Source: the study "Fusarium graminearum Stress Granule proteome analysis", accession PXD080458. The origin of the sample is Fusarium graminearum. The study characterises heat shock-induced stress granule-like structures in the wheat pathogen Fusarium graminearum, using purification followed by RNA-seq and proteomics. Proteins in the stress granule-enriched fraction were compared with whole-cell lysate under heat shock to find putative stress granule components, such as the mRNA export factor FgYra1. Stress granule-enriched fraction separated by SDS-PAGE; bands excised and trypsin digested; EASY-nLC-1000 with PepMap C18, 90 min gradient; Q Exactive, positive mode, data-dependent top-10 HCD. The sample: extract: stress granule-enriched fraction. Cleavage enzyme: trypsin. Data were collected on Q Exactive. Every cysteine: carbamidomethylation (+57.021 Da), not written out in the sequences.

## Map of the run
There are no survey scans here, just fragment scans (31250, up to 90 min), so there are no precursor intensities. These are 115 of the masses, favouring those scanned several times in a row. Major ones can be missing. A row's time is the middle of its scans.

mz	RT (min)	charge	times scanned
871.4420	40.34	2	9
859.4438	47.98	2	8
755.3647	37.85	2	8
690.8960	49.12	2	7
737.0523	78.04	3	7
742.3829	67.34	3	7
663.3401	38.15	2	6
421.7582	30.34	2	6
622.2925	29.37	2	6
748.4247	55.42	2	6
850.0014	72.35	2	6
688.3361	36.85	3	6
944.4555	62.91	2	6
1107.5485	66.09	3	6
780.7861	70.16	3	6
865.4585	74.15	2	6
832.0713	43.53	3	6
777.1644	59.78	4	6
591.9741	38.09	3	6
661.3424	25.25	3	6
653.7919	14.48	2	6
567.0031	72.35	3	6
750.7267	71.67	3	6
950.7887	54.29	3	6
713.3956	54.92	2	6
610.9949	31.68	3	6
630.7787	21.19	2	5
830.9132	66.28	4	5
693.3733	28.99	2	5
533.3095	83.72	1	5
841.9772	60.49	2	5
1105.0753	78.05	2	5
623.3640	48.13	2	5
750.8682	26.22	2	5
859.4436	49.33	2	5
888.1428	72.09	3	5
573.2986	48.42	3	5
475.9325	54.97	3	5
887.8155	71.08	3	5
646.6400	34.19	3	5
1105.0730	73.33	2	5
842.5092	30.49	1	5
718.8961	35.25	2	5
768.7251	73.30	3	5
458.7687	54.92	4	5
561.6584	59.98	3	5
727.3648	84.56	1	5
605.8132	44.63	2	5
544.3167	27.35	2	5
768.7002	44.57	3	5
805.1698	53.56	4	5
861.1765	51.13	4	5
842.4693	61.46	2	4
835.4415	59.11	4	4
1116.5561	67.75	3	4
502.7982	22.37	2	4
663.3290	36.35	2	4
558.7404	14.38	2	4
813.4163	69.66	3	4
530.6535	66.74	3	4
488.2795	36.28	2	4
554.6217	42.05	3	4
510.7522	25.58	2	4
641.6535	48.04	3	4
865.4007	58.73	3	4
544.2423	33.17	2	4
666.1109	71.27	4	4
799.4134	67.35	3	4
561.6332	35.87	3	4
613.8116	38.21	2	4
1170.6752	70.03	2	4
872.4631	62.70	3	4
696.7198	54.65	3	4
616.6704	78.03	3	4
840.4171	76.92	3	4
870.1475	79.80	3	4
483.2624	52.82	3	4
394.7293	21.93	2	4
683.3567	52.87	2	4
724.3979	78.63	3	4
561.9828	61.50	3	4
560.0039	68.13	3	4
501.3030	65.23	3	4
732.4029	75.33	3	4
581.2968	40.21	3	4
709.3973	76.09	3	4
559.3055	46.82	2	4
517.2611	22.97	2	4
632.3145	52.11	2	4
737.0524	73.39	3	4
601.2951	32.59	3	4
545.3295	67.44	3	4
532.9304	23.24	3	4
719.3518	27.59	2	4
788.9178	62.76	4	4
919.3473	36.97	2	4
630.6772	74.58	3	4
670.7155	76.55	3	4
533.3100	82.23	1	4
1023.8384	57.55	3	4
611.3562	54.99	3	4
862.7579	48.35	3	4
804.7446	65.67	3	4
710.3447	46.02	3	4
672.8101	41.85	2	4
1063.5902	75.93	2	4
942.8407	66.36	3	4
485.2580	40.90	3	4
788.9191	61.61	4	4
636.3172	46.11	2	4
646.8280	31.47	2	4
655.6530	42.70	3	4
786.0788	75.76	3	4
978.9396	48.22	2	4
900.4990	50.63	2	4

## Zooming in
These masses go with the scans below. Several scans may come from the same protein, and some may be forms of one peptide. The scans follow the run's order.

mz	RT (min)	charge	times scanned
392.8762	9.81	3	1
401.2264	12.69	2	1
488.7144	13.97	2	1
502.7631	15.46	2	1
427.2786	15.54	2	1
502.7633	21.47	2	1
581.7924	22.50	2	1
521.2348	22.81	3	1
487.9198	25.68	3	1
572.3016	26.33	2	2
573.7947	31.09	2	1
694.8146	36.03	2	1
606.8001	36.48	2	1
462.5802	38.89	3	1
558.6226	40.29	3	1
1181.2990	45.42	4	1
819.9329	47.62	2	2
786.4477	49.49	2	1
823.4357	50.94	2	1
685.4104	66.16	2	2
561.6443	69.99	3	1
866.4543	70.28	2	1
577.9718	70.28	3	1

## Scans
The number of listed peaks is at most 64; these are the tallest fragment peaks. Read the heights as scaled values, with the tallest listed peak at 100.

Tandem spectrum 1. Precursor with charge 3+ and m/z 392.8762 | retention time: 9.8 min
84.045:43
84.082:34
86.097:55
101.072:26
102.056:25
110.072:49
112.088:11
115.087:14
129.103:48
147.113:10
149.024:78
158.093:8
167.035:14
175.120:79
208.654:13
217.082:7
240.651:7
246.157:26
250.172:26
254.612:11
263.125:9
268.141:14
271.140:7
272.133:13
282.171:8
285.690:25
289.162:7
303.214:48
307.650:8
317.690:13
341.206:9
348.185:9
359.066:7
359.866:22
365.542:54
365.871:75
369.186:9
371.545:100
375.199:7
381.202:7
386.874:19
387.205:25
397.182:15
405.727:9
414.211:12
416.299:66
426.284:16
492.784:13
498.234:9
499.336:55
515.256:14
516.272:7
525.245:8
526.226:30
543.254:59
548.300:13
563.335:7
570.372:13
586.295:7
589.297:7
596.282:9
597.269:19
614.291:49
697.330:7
Match: QREEAM(ox)LKR
Probability: 99%
Next best: none found
Protein: Chromosome 3, complete genome (FG06273.1, I1RQD2, Gibberella zeae)
Matched peaks: 175.120 (y1) | 303.214 (y2) | 416.299 (y3) | 208.654 (y3++) | 563.335 (y4) | 282.171 (y4++) | 317.690 (y5++) | 414.211 (b3) | 543.254 (b4) | 272.133 (b4++) | 614.291 (b5) | 307.650 (b5++) | 158.093 (y1-NH3) | 499.336 (y4-CH4SO) | 250.172 (y4-CH4SO++) | 570.372 (y5-CH4SO) | 285.690 (y5-CH4SO++) | 516.272 (y8-NH3++) | 268.141 (b2-NH3) | 397.182 (b3-NH3) | 525.245 (b4-H2O) | 526.226 (b4-NH3) | 263.125 (b4-H2O++) | 596.282 (b5-H2O) | 597.269 (b5-NH3) | 697.330 (b6-CH4SO) | 101.072 (a1) | 515.256 (a4) | 586.295 (a5) | 371.545 (precursor-CH4SO+++) | 386.874 (precursor-H2O+++) | 387.205 (precursor-NH3+++) | 84.045 (Imm-E-H2O) | 84.082 (Imm-K-NH3) | 86.097 (Imm-L/I) | 102.056 (Imm-E) | 112.088 (Imm-R-NH3)

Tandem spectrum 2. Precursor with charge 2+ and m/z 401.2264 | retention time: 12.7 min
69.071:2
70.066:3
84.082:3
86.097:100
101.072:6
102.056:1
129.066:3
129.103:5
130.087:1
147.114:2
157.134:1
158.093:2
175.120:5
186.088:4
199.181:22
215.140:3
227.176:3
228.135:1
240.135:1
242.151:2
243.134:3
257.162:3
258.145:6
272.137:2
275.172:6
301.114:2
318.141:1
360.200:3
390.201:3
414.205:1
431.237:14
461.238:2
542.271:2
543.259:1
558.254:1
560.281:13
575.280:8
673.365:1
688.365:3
Match: IINADQK
Probability: 99%
Next best: none found
Protein: YAG7-like dimerisation domain-containing protein (FUG_LOCUS296763, A0A4E9DW73, Gibberella zeae)
Matched peaks: 147.114 (y1) | 275.172 (y2) | 390.201 (y3) | 461.238 (y4) | 575.280 (y5) | 688.365 (y6) | 227.176 (b2) | 129.103 (y1-H2O) | 130.087 (y1-NH3) | 257.162 (y2-H2O) | 258.145 (y2-NH3) | 558.254 (y5-NH3) | 199.181 (a2) | 158.093 (internal NA-CO) | 186.088 (internal NA) | 228.135 (internal IN) | 301.114 (internal NAD) | 84.082 (Imm-K-NH3) | 86.097 (Imm-L/I) | 101.072 (Imm-Q)
Likely also present: GAIEAANR (2+, m/z 401.21): 129.066 (b2) | 175.120 (y1) | 242.151 (b3) | 360.200 (y3) | 431.237 (y4) | 560.281 (y5) | 673.365 (y6)

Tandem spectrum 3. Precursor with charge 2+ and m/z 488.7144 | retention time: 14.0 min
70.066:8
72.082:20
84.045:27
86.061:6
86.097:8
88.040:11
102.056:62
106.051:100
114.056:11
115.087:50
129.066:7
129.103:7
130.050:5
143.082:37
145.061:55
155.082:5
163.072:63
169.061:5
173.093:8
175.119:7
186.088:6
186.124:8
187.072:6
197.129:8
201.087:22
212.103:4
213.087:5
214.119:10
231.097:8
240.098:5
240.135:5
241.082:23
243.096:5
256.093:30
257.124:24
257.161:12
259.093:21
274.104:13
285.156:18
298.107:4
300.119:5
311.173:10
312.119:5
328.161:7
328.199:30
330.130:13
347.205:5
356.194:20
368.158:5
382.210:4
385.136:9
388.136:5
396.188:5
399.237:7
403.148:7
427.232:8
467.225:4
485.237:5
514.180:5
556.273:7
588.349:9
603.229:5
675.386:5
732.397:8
Match: AAGGVAEEEGS
Probability: 99%
Next best: none found
Protein: Chromosome 3, complete genome (FG06273.1, I1RQD2, Gibberella zeae)
Matched peaks: 106.051 (y1) | 163.072 (y2) | 143.082 (b2) | 257.124 (b4) | 356.194 (b5) | 427.232 (b6) | 556.273 (b7) | 88.040 (y1-H2O) | 145.061 (y2-H2O) | 274.104 (y3-H2O) | 403.148 (y4-H2O) | 603.229 (y6-H2O) | 115.087 (a2) | 328.199 (a5) | 399.237 (a6) | 129.066 (internal AG) | 169.061 (internal EG-H2O) | 173.093 (internal AE-CO) | 186.088 (internal AGG) | 187.072 (internal EG) | 201.087 (internal AE) | 214.119 (internal GGV) | 231.097 (internal EE-CO) | 241.082 (internal EE-H2O) | 259.093 (internal EE) | 285.156 (internal AGGV) | 312.119 (internal AEE-H2O) | 330.130 (internal AEE) | 388.136 (internal EEE) | 72.082 (Imm-V) | 84.045 (Imm-E-H2O) | 102.056 (Imm-E)

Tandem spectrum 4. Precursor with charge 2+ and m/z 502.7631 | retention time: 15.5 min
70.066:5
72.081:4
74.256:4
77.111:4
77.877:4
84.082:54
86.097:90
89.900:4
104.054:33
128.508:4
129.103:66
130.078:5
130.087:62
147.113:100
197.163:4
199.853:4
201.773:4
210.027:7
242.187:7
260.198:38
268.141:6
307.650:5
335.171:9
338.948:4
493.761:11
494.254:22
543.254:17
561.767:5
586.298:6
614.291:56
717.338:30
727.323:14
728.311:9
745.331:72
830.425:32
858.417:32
Against scan 1, this peptide measures about 172.10 Da lighter. Shared peaks include scan 1's b4, b5 and b5++.
Match: QREEAMLK
Probability: 80%
Next best: something else (prob. 20%)
Protein: Chromosome 3, complete genome (FG06273.1, I1RQD2, Gibberella zeae), if the peptide is right
Matched peaks: 147.113 (y1) | 260.198 (y2) | 543.254 (b4) | 614.291 (b5) | 307.650 (b5++) | 745.331 (b6) | 858.417 (b7) | 129.103 (y1-H2O) | 130.087 (y1-NH3) | 242.187 (y2-H2O) | 268.141 (b2-NH3) | 727.323 (b6-H2O) | 728.311 (b6-NH3) | 586.298 (a5) | 717.338 (a6) | 830.425 (a7) | 493.761 (precursor-H2O++) | 494.254 (precursor-NH3++) | 84.082 (Imm-K-NH3) | 86.097 (Imm-L/I) | 104.054 (Imm-M)

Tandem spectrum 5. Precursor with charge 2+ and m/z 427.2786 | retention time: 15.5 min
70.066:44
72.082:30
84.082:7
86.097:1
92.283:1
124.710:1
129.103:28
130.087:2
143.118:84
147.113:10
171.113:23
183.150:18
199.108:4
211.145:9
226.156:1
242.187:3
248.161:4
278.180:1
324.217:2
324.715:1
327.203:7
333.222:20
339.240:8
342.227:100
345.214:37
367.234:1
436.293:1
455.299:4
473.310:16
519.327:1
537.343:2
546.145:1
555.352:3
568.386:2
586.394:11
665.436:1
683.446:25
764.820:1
Match: AVPLKPTK
Probability: 99%
Next best: none found
Protein: Chromosome 3, complete genome (FG06273.1, I1RQD2, Gibberella zeae)
Matched peaks: 147.113 (y1) | 248.161 (y2) | 345.214 (y3) | 473.310 (y4) | 586.394 (y5) | 683.446 (y6) | 342.227 (y6++) | 171.113 (b2) | 129.103 (y1-H2O) | 130.087 (y1-NH3) | 327.203 (y3-H2O) | 455.299 (y4-H2O) | 568.386 (y5-H2O) | 665.436 (y6-H2O) | 333.222 (y6-H2O++) | 143.118 (a2) | 183.150 (internal PL-CO) | 199.108 (internal PT) | 211.145 (internal PL) | 226.156 (internal KP) | 242.187 (internal LK) | 339.240 (internal PLK) | 436.293 (internal PLKP) | 537.343 (internal PLKPT) | 70.066 (Imm-P) | 72.082 (Imm-V) | 84.082 (Imm-K-NH3) | 86.097 (Imm-L/I)

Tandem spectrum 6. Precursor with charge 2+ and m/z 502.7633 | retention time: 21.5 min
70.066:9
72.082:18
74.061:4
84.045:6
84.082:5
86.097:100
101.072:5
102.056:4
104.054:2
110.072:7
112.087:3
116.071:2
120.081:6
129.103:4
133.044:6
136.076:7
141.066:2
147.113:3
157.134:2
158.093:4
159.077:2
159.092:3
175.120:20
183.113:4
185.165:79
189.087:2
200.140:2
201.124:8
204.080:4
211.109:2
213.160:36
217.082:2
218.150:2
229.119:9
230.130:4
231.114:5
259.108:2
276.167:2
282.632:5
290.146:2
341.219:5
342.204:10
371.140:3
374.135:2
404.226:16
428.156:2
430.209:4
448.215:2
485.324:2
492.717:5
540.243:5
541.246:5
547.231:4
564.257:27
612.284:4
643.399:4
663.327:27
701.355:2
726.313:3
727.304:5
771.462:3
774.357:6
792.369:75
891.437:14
Match: IVEVCGATR
Probability: 99%
Next best: none found
Protein: Vacuolar-sorting protein SNF8 (FUG_LOCUS133118, A0A2H3GJY0, Gibberella zeae)
Matched peaks: 175.120 (y1) | 276.167 (y2) | 404.226 (y4) | 564.257 (y5) | 282.632 (y5++) | 663.327 (y6) | 792.369 (y7) | 891.437 (y8) | 213.160 (b2) | 342.204 (b3) | 158.093 (y1-NH3) | 547.231 (y5-NH3) | 774.357 (y7-H2O) | 185.165 (a2) | 201.124 (internal VE-CO) | 211.109 (internal VE-H2O) | 229.119 (internal VE) | 72.082 (Imm-V) | 74.061 (Imm-T) | 84.045 (Imm-E-H2O) | 86.097 (Imm-L/I) | 102.056 (Imm-E) | 112.087 (Imm-R-NH3) | 133.044 (Imm-C(cam))

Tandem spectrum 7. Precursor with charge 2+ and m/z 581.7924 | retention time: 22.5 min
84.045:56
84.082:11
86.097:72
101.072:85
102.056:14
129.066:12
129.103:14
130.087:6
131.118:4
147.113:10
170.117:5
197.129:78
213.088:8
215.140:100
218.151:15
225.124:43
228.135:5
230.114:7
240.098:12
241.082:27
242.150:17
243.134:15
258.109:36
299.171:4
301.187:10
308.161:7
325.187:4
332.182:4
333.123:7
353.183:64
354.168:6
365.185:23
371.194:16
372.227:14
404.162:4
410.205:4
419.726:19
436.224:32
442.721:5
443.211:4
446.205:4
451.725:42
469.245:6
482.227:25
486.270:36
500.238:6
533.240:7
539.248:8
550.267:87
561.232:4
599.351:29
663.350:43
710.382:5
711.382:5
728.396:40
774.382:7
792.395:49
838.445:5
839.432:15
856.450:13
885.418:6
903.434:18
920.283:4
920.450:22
Match: ELQEINAM(ox)AK
Probability: 99%
Next best: none found
Protein: Chromosome 3, complete genome (FG06273.1, I1RQD2, Gibberella zeae)
Matched peaks: 147.113 (y1) | 218.151 (y2) | 365.185 (y3) | 436.224 (y4) | 550.267 (y5) | 663.350 (y6) | 332.182 (y6++) | 792.395 (y7) | 920.450 (y8) | 243.134 (b2) | 371.194 (b3) | 500.238 (b4) | 129.103 (y1-H2O) | 130.087 (y1-NH3) | 301.187 (y3-CH4SO) | 372.227 (y4-CH4SO) | 486.270 (y5-CH4SO) | 533.240 (y5-NH3) | 599.351 (y6-CH4SO) | 728.396 (y7-CH4SO) | 774.382 (y7-H2O) | 856.450 (y8-CH4SO) | 903.434 (y8-NH3) | 451.725 (y8-H2O++) | 225.124 (b2-H2O) | 353.183 (b3-H2O) | 354.168 (b3-NH3) | 482.227 (b4-H2O) | 102.056 (a1) | 215.140 (a2) | 228.135 (internal IN) | 230.114 (internal QE-CO) | 240.098 (internal QE-H2O) | 242.150 (internal LQ) | 258.109 (internal QE) | 299.171 (internal INA) | 333.123 (internal NAM(ox)) | 404.162 (internal NAM(ox)A) | 446.205 (internal INAM(ox)) | 84.045 (Imm-E-H2O) | 84.082 (Imm-K-NH3) | 86.097 (Imm-L/I) | 101.072 (Imm-Q)

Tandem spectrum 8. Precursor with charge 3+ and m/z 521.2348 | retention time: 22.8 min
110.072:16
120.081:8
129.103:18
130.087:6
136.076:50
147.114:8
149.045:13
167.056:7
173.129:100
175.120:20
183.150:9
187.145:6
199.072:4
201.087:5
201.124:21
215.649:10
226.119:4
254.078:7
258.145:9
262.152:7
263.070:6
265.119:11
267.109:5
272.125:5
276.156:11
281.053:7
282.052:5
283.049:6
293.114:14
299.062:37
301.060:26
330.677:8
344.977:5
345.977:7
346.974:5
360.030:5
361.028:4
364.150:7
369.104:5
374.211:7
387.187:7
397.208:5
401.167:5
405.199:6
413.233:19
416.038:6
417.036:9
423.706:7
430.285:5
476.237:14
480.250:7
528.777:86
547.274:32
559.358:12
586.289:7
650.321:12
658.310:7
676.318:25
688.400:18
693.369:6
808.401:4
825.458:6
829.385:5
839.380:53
Match: M(ox)DGADPIADDDVRR
Probability: 99%
Next best: none found
Protein: Vacuolar-sorting protein SNF8 (FUG_LOCUS133118, A0A2H3GJY0, Gibberella zeae)
Matched peaks: 175.120 (y1) | 430.285 (y3) | 215.649 (y3++) | 330.677 (y5++) | 423.706 (y7++) | 480.250 (y8++) | 528.777 (y9++) | 586.289 (y10++) | 650.321 (y12++) | 263.070 (b2) | 829.385 (y7-NH3) | 199.072 (b2-CH4SO)
Likely also present: SLYEAAEEK (2+, m/z 520.25): 147.114 (y1) | 201.124 (b2) | 276.156 (y2) | 405.199 (y3) | 476.237 (y4) | 547.274 (y5) | 676.318 (y6) | 839.380 (y7)

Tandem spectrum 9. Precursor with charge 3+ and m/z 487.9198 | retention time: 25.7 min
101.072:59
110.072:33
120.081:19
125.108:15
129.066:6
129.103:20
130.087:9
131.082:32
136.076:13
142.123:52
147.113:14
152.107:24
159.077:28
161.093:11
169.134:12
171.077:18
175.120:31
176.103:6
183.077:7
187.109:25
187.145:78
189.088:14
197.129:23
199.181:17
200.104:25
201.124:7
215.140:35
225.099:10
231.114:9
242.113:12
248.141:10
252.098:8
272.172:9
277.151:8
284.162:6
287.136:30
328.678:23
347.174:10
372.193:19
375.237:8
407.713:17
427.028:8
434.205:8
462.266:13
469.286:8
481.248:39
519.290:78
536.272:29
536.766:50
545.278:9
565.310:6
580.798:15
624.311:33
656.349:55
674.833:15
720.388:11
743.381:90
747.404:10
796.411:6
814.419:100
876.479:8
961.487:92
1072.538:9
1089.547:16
Match: LTSAQFASHGSSLR
Probability: 99%
Next best: none found
Protein: Vacuolar-sorting protein SNF8 (FUG_LOCUS133118, A0A2H3GJY0, Gibberella zeae)
Matched peaks: 175.120 (y1) | 375.237 (y3) | 462.266 (y4) | 519.290 (y5) | 656.349 (y6) | 328.678 (y6++) | 743.381 (y7) | 372.193 (y7++) | 814.419 (y8) | 407.713 (y8++) | 961.487 (y9) | 481.248 (y9++) | 1089.547 (y10) | 545.278 (y10++) | 580.798 (y11++) | 624.311 (y12++) | 674.833 (y13++) | 215.140 (b2) | 796.411 (y8-H2O) | 536.272 (y10-H2O++) | 536.766 (y10-NH3++) | 197.129 (b2-H2O) | 284.162 (b3-H2O) | 187.145 (a2) | 131.082 (internal SA-CO) | 159.077 (internal SA) | 161.093 (internal TS-CO) | 171.077 (internal TS-H2O) | 189.088 (internal TS) | 200.104 (internal AQ) | 201.124 (internal SL) | 225.099 (internal SH) | 287.136 (internal SAQ) | 347.174 (internal AQF) | 434.205 (internal SAQF) | 101.072 (Imm-Q) | 110.072 (Imm-H) | 120.081 (Imm-F)

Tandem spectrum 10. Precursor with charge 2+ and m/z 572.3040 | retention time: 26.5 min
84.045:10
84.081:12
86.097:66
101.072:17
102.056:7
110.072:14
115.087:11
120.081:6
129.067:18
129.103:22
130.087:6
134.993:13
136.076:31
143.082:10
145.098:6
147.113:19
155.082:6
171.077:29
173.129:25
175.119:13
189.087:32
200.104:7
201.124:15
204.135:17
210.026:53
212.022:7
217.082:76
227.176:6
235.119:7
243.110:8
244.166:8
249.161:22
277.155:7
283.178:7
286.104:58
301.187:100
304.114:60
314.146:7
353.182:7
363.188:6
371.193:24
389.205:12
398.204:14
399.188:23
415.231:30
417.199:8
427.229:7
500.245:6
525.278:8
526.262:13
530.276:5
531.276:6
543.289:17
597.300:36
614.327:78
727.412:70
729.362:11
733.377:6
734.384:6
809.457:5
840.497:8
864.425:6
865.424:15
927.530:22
Match: TDSLLAQNPGK
Probability: 99%
Next best: none found
Protein: YAG7-like dimerisation domain-containing protein (FUG_LOCUS296763, A0A4E9DW73, Gibberella zeae)
Matched peaks: 147.113 (y1) | 204.135 (y2) | 301.187 (y3) | 415.231 (y4) | 543.289 (y5) | 614.327 (y6) | 727.412 (y7) | 840.497 (y8) | 927.530 (y9) | 217.082 (b2) | 304.114 (b3) | 417.199 (b4) | 129.103 (y1-H2O) | 130.087 (y1-NH3) | 283.178 (y3-H2O) | 398.204 (y4-NH3) | 526.262 (y5-NH3) | 597.300 (y6-NH3) | 286.104 (b3-H2O) | 399.188 (b4-H2O) | 189.087 (a2) | 389.205 (a4) | 155.082 (internal PG) | 173.129 (internal SL-CO) | 200.104 (internal AQ) | 201.124 (internal SL) | 227.176 (internal LL) | 243.110 (internal QN) | 314.146 (internal AQN) | 427.229 (internal LAQN) | 84.045 (Imm-Q-NH3) | 84.081 (Imm-K-NH3) | 86.097 (Imm-L/I) | 101.072 (Imm-Q)

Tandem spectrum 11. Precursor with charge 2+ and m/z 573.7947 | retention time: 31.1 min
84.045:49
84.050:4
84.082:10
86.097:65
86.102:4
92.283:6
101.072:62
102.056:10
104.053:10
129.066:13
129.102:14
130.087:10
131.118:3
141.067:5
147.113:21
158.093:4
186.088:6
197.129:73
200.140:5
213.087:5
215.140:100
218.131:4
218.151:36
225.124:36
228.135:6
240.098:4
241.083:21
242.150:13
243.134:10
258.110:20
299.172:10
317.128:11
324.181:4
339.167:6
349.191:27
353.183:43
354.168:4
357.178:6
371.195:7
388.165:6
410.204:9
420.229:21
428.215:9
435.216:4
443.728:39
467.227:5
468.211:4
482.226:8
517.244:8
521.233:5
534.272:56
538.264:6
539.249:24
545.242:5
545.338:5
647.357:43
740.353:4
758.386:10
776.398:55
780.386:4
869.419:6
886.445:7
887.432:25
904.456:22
Against scan 7, this peptide measures about 16.00 Da lighter. The peaks in common include scan 7's b2, b3, y1 and y2. Shifted by that mass, divided by the ion's charge: that scan's y3 to 349.191, y4 to 420.229, y5 to 534.272, y6 to 647.357, y6++ to 324.181.
Match: ELQEINAMAK
Probability: 99%
Next best: none found
Protein: Chromosome 3, complete genome (FG06273.1, I1RQD2, Gibberella zeae)
Matched peaks: 147.113 (y1) | 218.151 (y2) | 349.191 (y3) | 420.229 (y4) | 534.272 (y5) | 647.357 (y6) | 324.181 (y6++) | 776.398 (y7) | 904.456 (y8) | 243.134 (b2) | 371.195 (b3) | 129.102 (y1-H2O) | 130.087 (y1-NH3) | 200.140 (y2-H2O) | 517.244 (y5-NH3) | 758.386 (y7-H2O) | 886.445 (y8-H2O) | 887.432 (y8-NH3) | 443.728 (y8-H2O++) | 225.124 (b2-H2O) | 353.183 (b3-H2O) | 354.168 (b3-NH3) | 482.226 (b4-H2O) | 780.386 (b7-H2O) | 102.056 (a1) | 215.140 (a2) | 158.093 (internal NA-CO) | 186.088 (internal NA) | 228.135 (internal IN) | 240.098 (internal QE-H2O) | 242.150 (internal LQ) | 258.110 (internal QE) | 299.172 (internal INA) | 317.128 (internal NAM) | 339.167 (internal EIN-H2O) | 357.178 (internal EIN) | 388.165 (internal NAMA) | 428.215 (internal EINA) | 84.045 (Imm-E-H2O) | 84.082 (Imm-K-NH3) | 86.097 (Imm-L/I) | 101.072 (Imm-Q) | 104.053 (Imm-M)

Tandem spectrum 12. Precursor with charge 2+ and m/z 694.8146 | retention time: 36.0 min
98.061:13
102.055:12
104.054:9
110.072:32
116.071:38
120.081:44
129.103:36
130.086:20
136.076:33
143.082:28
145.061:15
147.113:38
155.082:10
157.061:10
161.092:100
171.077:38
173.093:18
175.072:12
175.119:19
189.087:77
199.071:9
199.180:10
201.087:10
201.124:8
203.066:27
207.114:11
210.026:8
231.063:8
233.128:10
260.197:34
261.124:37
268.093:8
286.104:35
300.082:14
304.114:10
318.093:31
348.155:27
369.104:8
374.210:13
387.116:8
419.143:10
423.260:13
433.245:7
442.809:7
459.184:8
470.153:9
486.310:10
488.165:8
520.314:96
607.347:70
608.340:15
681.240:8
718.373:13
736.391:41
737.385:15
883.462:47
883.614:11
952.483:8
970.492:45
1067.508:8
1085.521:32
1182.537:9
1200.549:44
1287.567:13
Match: TSDDSFESPYIK
Probability: 99%
Next best: none found
Protein: YAG7-like dimerisation domain-containing protein (FUG_LOCUS296763, A0A4E9DW73, Gibberella zeae)
Matched peaks: 147.113 (y1) | 260.197 (y2) | 423.260 (y3) | 520.314 (y4) | 607.347 (y5) | 736.391 (y6) | 883.462 (y7) | 970.492 (y8) | 1085.521 (y9) | 1200.549 (y10) | 1287.567 (y11) | 189.087 (b2) | 304.114 (b3) | 419.143 (b4) | 129.103 (y1-H2O) | 130.086 (y1-NH3) | 718.373 (y6-H2O) | 952.483 (y8-H2O) | 1067.508 (y9-H2O) | 1182.537 (y10-H2O) | 171.077 (b2-H2O) | 286.104 (b3-H2O) | 488.165 (b5-H2O) | 161.092 (a2) | 175.072 (internal SD-CO) | 203.066 (internal SD) | 231.063 (internal DD) | 233.128 (internal PY-CO) | 261.124 (internal PY) | 300.082 (internal SDD-H2O) | 318.093 (internal SDD) | 348.155 (internal SPY) | 374.210 (internal PYI) | 102.055 (Imm-E) | 120.081 (Imm-F) | 136.076 (Imm-Y)

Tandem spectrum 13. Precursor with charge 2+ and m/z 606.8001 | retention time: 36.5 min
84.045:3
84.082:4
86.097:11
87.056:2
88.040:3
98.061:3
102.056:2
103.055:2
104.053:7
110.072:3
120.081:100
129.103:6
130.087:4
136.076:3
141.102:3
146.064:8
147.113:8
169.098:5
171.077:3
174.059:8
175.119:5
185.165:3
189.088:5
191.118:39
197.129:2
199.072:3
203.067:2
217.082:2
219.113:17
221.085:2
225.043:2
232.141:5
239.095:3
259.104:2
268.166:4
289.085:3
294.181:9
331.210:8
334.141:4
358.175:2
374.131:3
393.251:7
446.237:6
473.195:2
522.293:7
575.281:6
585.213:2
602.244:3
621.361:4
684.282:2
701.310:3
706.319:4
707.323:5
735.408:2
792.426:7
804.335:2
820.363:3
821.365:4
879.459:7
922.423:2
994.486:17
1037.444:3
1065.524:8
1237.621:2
Match: AFDISNDGVFK
Probability: 95%
Next best: none found
Protein: DNA 3'-5' helicase (MDCFG202_LOCUS51114, A0A4U9FAG8, Gibberella zeae)
Matched peaks: 147.113 (y1) | 294.181 (y2) | 393.251 (y3) | 879.459 (y8) | 994.486 (y9) | 219.113 (b2) | 334.141 (b3) | 129.103 (y1-H2O) | 130.087 (y1-NH3) | 191.118 (a2) | 374.131 (internal SNDG) | 84.082 (Imm-K-NH3) | 86.097 (Imm-L/I) | 87.056 (Imm-N) | 88.040 (Imm-D) | 120.081 (Imm-F)

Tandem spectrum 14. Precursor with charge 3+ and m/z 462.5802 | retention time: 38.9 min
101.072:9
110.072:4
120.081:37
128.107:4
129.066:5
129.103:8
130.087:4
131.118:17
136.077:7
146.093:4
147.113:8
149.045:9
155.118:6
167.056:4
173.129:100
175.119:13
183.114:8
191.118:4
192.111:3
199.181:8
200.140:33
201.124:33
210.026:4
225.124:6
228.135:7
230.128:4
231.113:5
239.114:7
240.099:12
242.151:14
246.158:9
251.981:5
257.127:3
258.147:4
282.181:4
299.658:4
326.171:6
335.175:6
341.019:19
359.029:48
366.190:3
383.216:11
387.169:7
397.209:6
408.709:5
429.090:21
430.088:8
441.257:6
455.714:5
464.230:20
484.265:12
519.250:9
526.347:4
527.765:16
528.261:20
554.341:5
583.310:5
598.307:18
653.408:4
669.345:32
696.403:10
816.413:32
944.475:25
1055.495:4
Match: SLLQQFANTHAR
Probability: 99%
Next best: none found
Protein: Vacuolar-sorting protein SNF8 (FUG_LOCUS133118, A0A2H3GJY0, Gibberella zeae)
Matched peaks: 175.119 (y1) | 246.158 (y2) | 383.216 (y3) | 192.111 (y3++) | 484.265 (y4) | 598.307 (y5) | 299.658 (y5++) | 669.345 (y6) | 335.175 (y6++) | 816.413 (y7) | 408.709 (y7++) | 944.475 (y8) | 201.124 (b2) | 366.190 (y3-NH3) | 326.171 (y6-H2O++) | 464.230 (y8-NH3++) | 1055.495 (y9-NH3) | 527.765 (y9-H2O++) | 528.261 (y9-NH3++) | 183.114 (b2-H2O) | 173.129 (a2) | 239.114 (internal TH) | 242.151 (internal LQ) | 257.127 (internal QQ) | 101.072 (Imm-Q) | 110.072 (Imm-H) | 120.081 (Imm-F)

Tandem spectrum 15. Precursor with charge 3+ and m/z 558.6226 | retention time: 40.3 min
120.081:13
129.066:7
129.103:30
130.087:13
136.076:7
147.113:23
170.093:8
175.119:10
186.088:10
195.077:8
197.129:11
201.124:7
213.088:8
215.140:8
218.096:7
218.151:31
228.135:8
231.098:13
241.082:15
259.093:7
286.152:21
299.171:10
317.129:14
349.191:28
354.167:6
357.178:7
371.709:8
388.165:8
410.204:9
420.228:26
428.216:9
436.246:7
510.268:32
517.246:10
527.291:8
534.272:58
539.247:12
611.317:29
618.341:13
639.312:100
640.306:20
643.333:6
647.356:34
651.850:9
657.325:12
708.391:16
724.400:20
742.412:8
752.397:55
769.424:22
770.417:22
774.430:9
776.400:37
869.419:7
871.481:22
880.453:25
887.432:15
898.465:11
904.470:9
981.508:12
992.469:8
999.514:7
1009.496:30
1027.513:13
Relative to scan 11, this peptide measures about 527.27 Da heavier. Shared peaks include that scan's y1, y2, y3, y4, y5, y6 and y7. Moved by the same mass: scan 11's b3 to 898.465 (b7 here).
Match: EEIRELQEINAMAK
Probability: 99%
Next best: none found
Protein: Chromosome 3, complete genome (FG06273.1, I1RQD2, Gibberella zeae)
Matched peaks: 147.113 (y1) | 218.151 (y2) | 349.191 (y3) | 420.228 (y4) | 534.272 (y5) | 647.356 (y6) | 776.400 (y7) | 651.850 (y11++) | 708.391 (y12++) | 259.093 (b2) | 657.325 (b5) | 898.465 (b7) | 1027.513 (b8) | 129.103 (y1-H2O) | 130.087 (y1-NH3) | 201.124 (y2-NH3) | 517.246 (y5-NH3) | 887.432 (y8-NH3) | 643.333 (y11-NH3++) | 241.082 (b2-H2O) | 354.167 (b3-H2O) | 510.268 (b4-H2O) | 639.312 (b5-H2O) | 752.397 (b6-H2O) | 880.453 (b7-H2O) | 1009.496 (b8-H2O) | 231.098 (a2) | 999.514 (a8) | 186.088 (internal NA) | 228.135 (internal IN) | 286.152 (internal RE) | 299.171 (internal INA) | 317.129 (internal NAM) | 357.178 (internal EIN) | 388.165 (internal NAMA) | 428.216 (internal EINA)

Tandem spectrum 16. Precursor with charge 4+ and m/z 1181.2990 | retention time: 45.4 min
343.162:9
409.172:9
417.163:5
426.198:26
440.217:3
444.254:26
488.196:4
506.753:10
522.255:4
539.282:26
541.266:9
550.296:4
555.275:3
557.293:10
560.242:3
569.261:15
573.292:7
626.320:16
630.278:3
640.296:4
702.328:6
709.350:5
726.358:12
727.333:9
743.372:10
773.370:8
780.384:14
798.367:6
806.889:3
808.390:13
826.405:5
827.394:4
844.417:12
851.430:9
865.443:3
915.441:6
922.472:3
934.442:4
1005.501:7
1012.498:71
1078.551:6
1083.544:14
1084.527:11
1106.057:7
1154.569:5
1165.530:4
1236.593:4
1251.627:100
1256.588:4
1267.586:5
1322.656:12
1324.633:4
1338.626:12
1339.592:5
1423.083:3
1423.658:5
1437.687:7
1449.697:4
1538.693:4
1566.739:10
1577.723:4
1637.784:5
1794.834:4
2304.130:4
Match: unknown

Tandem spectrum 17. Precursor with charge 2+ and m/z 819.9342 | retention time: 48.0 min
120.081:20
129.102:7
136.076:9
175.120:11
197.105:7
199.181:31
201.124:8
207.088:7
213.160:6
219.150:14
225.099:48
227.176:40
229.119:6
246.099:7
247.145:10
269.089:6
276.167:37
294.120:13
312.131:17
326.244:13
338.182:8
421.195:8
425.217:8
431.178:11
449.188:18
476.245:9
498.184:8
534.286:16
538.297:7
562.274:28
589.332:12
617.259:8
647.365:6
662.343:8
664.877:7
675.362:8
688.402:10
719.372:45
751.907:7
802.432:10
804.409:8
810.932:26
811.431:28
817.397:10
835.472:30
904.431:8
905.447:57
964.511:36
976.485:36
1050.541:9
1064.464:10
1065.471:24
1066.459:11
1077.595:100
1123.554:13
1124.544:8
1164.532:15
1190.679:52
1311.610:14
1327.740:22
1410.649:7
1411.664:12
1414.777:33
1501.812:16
Match: HSSHILEFVLAETR
Probability: 99%
Next best: none found
Protein: Chromosome 3, complete genome (FG06273.1, I1RQD2, Gibberella zeae)
Matched peaks: 175.120 (y1) | 276.167 (y2) | 476.245 (y4) | 589.332 (y5) | 688.402 (y6) | 835.472 (y7) | 964.511 (y8) | 1077.595 (y9) | 1190.679 (y10) | 1327.740 (y11) | 1414.777 (y12) | 1501.812 (y13) | 225.099 (b2) | 312.131 (b3) | 449.188 (b4) | 562.274 (b5) | 675.362 (b6) | 804.409 (b7) | 1050.541 (b9) | 207.088 (b2-H2O) | 294.120 (b3-H2O) | 431.178 (b4-H2O) | 197.105 (a2) | 421.195 (a4) | 647.365 (a6) | 810.932 (precursor-H2O++) | 811.431 (precursor-NH3++) | 199.181 (internal IL-CO) | 213.160 (internal VL) | 219.150 (internal FV-CO) | 227.176 (internal IL) | 247.145 (internal FV) | 338.182 (internal SHI) | 425.217 (internal SSHI) | 120.081 (Imm-F)

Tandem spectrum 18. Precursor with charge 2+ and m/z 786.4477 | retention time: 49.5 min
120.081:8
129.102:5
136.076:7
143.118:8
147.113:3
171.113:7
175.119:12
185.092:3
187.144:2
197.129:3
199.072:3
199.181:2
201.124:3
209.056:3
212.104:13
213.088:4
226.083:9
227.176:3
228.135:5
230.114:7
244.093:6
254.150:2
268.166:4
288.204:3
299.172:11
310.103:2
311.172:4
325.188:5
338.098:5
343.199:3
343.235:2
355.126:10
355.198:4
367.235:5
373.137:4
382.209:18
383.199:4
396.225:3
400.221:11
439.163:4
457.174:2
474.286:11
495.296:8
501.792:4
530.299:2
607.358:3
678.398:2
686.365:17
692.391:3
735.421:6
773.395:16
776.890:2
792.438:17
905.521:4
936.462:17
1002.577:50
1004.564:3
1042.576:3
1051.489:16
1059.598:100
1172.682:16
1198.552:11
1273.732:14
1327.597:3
Match: AVQTLGPLGGAYAVVR
Probability: 99%
Next best: none found
Protein: Vacuolar-sorting protein SNF8 (FUG_LOCUS133118, A0A2H3GJY0, Gibberella zeae)
Matched peaks: 175.119 (y1) | 607.358 (y5) | 678.398 (y6) | 735.421 (y7) | 792.438 (y8) | 905.521 (y9) | 1002.577 (y10) | 501.792 (y10++) | 1059.598 (y11) | 530.299 (y11++) | 1172.682 (y12) | 1273.732 (y13) | 171.113 (b2) | 299.172 (b3) | 400.221 (b4) | 1042.576 (y11-NH3) | 692.391 (y14-H2O++) | 382.209 (b4-H2O) | 495.296 (b5-H2O) | 143.118 (a2) | 212.104 (internal QT-H2O) | 228.135 (internal VQ) | 230.114 (internal QT) | 268.166 (internal LGP) | 325.188 (internal GPLG) | 343.199 (internal QTL) | 396.225 (internal PLGGA) | 136.076 (Imm-Y)

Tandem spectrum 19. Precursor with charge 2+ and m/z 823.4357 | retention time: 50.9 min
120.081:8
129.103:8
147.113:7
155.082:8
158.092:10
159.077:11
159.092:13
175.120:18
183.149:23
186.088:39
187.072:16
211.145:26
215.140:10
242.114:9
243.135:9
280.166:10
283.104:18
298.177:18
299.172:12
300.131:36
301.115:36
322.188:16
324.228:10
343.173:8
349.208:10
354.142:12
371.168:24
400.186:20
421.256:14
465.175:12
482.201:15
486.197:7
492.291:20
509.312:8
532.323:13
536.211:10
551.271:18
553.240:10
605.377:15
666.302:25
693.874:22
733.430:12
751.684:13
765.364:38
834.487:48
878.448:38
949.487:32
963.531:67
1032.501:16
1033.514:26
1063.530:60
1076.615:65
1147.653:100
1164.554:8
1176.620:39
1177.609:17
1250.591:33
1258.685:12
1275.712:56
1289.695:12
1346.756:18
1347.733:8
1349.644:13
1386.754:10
Match: ANNAQALETQLAVFR
Probability: 99%
Next best: none found
Protein: Vacuolar-sorting protein SNF8 (FUG_LOCUS133118, A0A2H3GJY0, Gibberella zeae)
Matched peaks: 175.120 (y1) | 322.188 (y2) | 421.256 (y3) | 492.291 (y4) | 605.377 (y5) | 733.430 (y6) | 834.487 (y7) | 963.531 (y8) | 1076.615 (y9) | 1147.653 (y10) | 1275.712 (y11) | 1346.756 (y12) | 186.088 (b2) | 300.131 (b3) | 371.168 (b4) | 1258.685 (y11-NH3) | 283.104 (b3-NH3) | 354.142 (b4-NH3) | 482.201 (b5-NH3) | 553.240 (b6-NH3) | 158.092 (a2) | 343.173 (a4) | 215.140 (internal LE-CO) | 243.135 (internal LE) | 120.081 (Imm-F)

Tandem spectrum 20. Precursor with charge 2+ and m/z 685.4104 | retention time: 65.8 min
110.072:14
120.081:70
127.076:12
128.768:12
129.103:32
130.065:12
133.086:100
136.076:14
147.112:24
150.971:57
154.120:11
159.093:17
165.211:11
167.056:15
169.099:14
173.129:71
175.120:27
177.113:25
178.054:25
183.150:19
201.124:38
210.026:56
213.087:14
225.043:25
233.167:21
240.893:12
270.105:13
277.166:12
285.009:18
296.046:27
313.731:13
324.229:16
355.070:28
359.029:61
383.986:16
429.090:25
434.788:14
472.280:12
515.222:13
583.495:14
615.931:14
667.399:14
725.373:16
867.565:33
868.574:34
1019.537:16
Match: not identified

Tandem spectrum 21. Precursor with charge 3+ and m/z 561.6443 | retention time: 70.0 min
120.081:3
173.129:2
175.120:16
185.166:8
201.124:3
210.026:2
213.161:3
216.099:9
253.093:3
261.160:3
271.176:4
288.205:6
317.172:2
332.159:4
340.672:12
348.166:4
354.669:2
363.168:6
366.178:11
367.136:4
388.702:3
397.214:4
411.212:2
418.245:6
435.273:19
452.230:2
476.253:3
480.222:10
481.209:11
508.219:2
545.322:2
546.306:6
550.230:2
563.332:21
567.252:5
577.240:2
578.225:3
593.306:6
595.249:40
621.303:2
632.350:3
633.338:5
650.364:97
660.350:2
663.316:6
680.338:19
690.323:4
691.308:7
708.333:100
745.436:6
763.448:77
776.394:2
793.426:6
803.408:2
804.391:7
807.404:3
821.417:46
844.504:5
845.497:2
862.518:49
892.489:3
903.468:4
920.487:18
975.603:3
Match: DLHDNLLVLSQFLR
Probability: 99%
Next best: none found
Protein: YAG7-like dimerisation domain-containing protein (FUG_LOCUS296763, A0A4E9DW73, Gibberella zeae)
Matched peaks: 175.120 (y1) | 288.205 (y2) | 435.273 (y3) | 563.332 (y4) | 650.364 (y5) | 763.448 (y6) | 862.518 (y7) | 975.603 (y8) | 366.178 (b3) | 481.209 (b4) | 595.249 (b5) | 708.333 (b6) | 354.669 (b6++) | 821.417 (b7) | 411.212 (b7++) | 920.487 (b8) | 271.176 (y2-NH3) | 418.245 (y3-NH3) | 545.322 (y4-H2O) | 546.306 (y4-NH3) | 632.350 (y5-H2O) | 633.338 (y5-NH3) | 317.172 (y5-NH3++) | 745.436 (y6-H2O) | 844.504 (y7-H2O) | 845.497 (y7-NH3) | 348.166 (b3-H2O) | 577.240 (b5-H2O) | 578.225 (b5-NH3) | 690.323 (b6-H2O) | 691.308 (b6-NH3) | 803.408 (b7-H2O) | 804.391 (b7-NH3) | 903.468 (b8-NH3) | 452.230 (b8-NH3++) | 201.124 (a2) | 567.252 (a5) | 680.338 (a6) | 793.426 (a7) | 892.489 (a8) | 185.166 (internal LV-CO) | 213.161 (internal LV) | 216.099 (internal SQ) | 253.093 (internal HD) | 261.160 (internal FL) | 363.168 (internal SQF) | 367.136 (internal HDN) | 476.253 (internal LSQF) | 480.222 (internal LHDN) | 120.081 (Imm-F)

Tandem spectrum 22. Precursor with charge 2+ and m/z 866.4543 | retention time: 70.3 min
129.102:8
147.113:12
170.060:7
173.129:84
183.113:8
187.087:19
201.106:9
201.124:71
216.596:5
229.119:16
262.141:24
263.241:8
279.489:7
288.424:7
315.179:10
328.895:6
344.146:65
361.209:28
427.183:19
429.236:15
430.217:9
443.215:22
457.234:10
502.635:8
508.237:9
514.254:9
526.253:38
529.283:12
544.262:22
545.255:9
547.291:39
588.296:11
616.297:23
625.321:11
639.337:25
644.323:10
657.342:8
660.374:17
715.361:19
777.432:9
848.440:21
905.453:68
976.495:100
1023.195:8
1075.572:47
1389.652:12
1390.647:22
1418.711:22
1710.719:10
Match: TVIDDLVAGGMLWVDK
Probability: 99%
Next best: none found
Protein: Vacuolar-sorting protein SNF8 (FUG_LOCUS133118, A0A2H3GJY0, Gibberella zeae)
Matched peaks: 147.113 (y1) | 262.141 (y2) | 361.209 (y3) | 547.291 (y4) | 660.374 (y5) | 848.440 (y7) | 905.453 (y8) | 976.495 (y9) | 1075.572 (y10) | 1418.711 (y13) | 201.124 (b2) | 429.236 (b4) | 544.262 (b5) | 657.342 (b6) | 129.102 (y1-H2O) | 529.283 (y4-H2O) | 183.113 (b2-H2O) | 526.253 (b5-H2O) | 639.337 (b6-H2O) | 173.129 (a2) | 229.119 (internal ID) | 344.146 (internal IDD) | 443.215 (internal VIDD) | 457.234 (internal IDDL)

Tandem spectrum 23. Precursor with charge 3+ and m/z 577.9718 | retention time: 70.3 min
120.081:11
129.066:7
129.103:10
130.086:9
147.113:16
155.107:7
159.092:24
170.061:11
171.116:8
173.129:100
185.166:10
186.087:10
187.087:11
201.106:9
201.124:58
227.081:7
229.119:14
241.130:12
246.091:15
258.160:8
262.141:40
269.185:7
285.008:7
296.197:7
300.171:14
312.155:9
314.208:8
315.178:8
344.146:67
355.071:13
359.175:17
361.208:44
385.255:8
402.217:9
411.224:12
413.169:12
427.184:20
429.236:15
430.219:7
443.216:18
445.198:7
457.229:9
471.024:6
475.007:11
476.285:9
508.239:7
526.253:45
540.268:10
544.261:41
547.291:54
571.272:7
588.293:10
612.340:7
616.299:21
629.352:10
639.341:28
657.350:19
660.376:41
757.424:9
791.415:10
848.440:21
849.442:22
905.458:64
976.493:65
The same neutral mass as scan 22, at another charge and at about the same time. Recurring here: that scan's y1, y2, y3, y4, y5, y7, y8 and y9.
Match: TVIDDLVAGGMLWVDK
Probability: 99%
Next best: none found
Protein: Vacuolar-sorting protein SNF8 (FUG_LOCUS133118, A0A2H3GJY0, Gibberella zeae)
Matched peaks: 147.113 (y1) | 262.141 (y2) | 361.208 (y3) | 547.291 (y4) | 660.376 (y5) | 791.415 (y6) | 848.440 (y7) | 905.458 (y8) | 976.493 (y9) | 201.124 (b2) | 314.208 (b3) | 429.236 (b4) | 544.261 (b5) | 657.350 (b6) | 129.103 (y1-H2O) | 130.086 (y1-NH3) | 296.197 (b3-H2O) | 411.224 (b4-H2O) | 526.253 (b5-H2O) | 639.341 (b6-H2O) | 173.129 (a2) | 629.352 (a6) | 129.066 (internal AG) | 186.087 (internal AGG) | 229.119 (internal ID) | 246.091 (internal GGM) | 300.171 (internal LW) | 344.146 (internal IDD) | 359.175 (internal GGML) | 443.216 (internal VIDD) | 457.229 (internal IDDL) | 159.092 (Imm-W) | 849.442 (y7 13C)

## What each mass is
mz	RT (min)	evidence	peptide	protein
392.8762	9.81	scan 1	QREEAM(ox)LKR	Chromosome 3, complete genome (I1RQD2)
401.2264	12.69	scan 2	IINADQK	YAG7-like dimerisation domain-containing protein (A0A4E9DW73)
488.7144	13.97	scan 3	AAGGVAEEEGS	Chromosome 3, complete genome (I1RQD2)
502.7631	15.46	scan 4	QREEAMLK (uncertain)	Chromosome 3, complete genome (I1RQD2), if the peptide is right
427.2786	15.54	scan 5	AVPLKPTK	Chromosome 3, complete genome (I1RQD2)
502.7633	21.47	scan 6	IVEVCGATR	Vacuolar-sorting protein SNF8 (A0A2H3GJY0)
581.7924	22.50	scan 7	ELQEINAM(ox)AK	Chromosome 3, complete genome (I1RQD2)
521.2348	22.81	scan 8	M(ox)DGADPIADDDVRR	Vacuolar-sorting protein SNF8 (A0A2H3GJY0)
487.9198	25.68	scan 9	LTSAQFASHGSSLR	Vacuolar-sorting protein SNF8 (A0A2H3GJY0)
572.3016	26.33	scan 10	TDSLLAQNPGK	YAG7-like dimerisation domain-containing protein (A0A4E9DW73)
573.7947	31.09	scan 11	ELQEINAMAK	Chromosome 3, complete genome (I1RQD2)
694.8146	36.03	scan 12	TSDDSFESPYIK	YAG7-like dimerisation domain-containing protein (A0A4E9DW73)
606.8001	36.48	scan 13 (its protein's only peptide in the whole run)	AFDISNDGVFK	DNA 3'-5' helicase (A0A4U9FAG8) (rests on one peptide)
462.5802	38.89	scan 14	SLLQQFANTHAR	Vacuolar-sorting protein SNF8 (A0A2H3GJY0)
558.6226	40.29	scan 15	EEIRELQEINAMAK	Chromosome 3, complete genome (I1RQD2)
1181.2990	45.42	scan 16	unassigned	-
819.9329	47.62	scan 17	HSSHILEFVLAETR	Chromosome 3, complete genome (I1RQD2)
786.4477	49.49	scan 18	AVQTLGPLGGAYAVVR	Vacuolar-sorting protein SNF8 (A0A2H3GJY0)
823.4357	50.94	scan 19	ANNAQALETQLAVFR	Vacuolar-sorting protein SNF8 (A0A2H3GJY0)
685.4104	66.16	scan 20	unassigned	-
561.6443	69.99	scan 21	DLHDNLLVLSQFLR	YAG7-like dimerisation domain-containing protein (A0A4E9DW73)
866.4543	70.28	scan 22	TVIDDLVAGGMLWVDK	Vacuolar-sorting protein SNF8 (A0A2H3GJY0)
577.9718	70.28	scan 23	TVIDDLVAGGMLWVDK	Vacuolar-sorting protein SNF8 (A0A2H3GJY0)

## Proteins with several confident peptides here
- Scans 1, 3, 5, 7, 11, 15 and 17: 6 peptides of Chromosome 3, complete genome (FG06273.1, I1RQD2, Gibberella zeae). These scans cover residues 130-165, 182-190 and 193-203 of its 203 residues. Scan 4 may belong here too.
- Scans 2, 10, 12 and 21: 4 peptides of YAG7-like dimerisation domain-containing protein (FUG_LOCUS296763, A0A4E9DW73, Gibberella zeae). These scans cover residues 154-165, 184-194, 204-210 and 273-286 of its 540 residues.
- Scans 6, 8, 9, 14, 18, 19, 22 and 23: 7 peptides of Vacuolar-sorting protein SNF8 (FUG_LOCUS133118, A0A2H3GJY0, Gibberella zeae). These scans cover residues 16-56, 114-122, 143-172 and 221-236 of its 260 residues.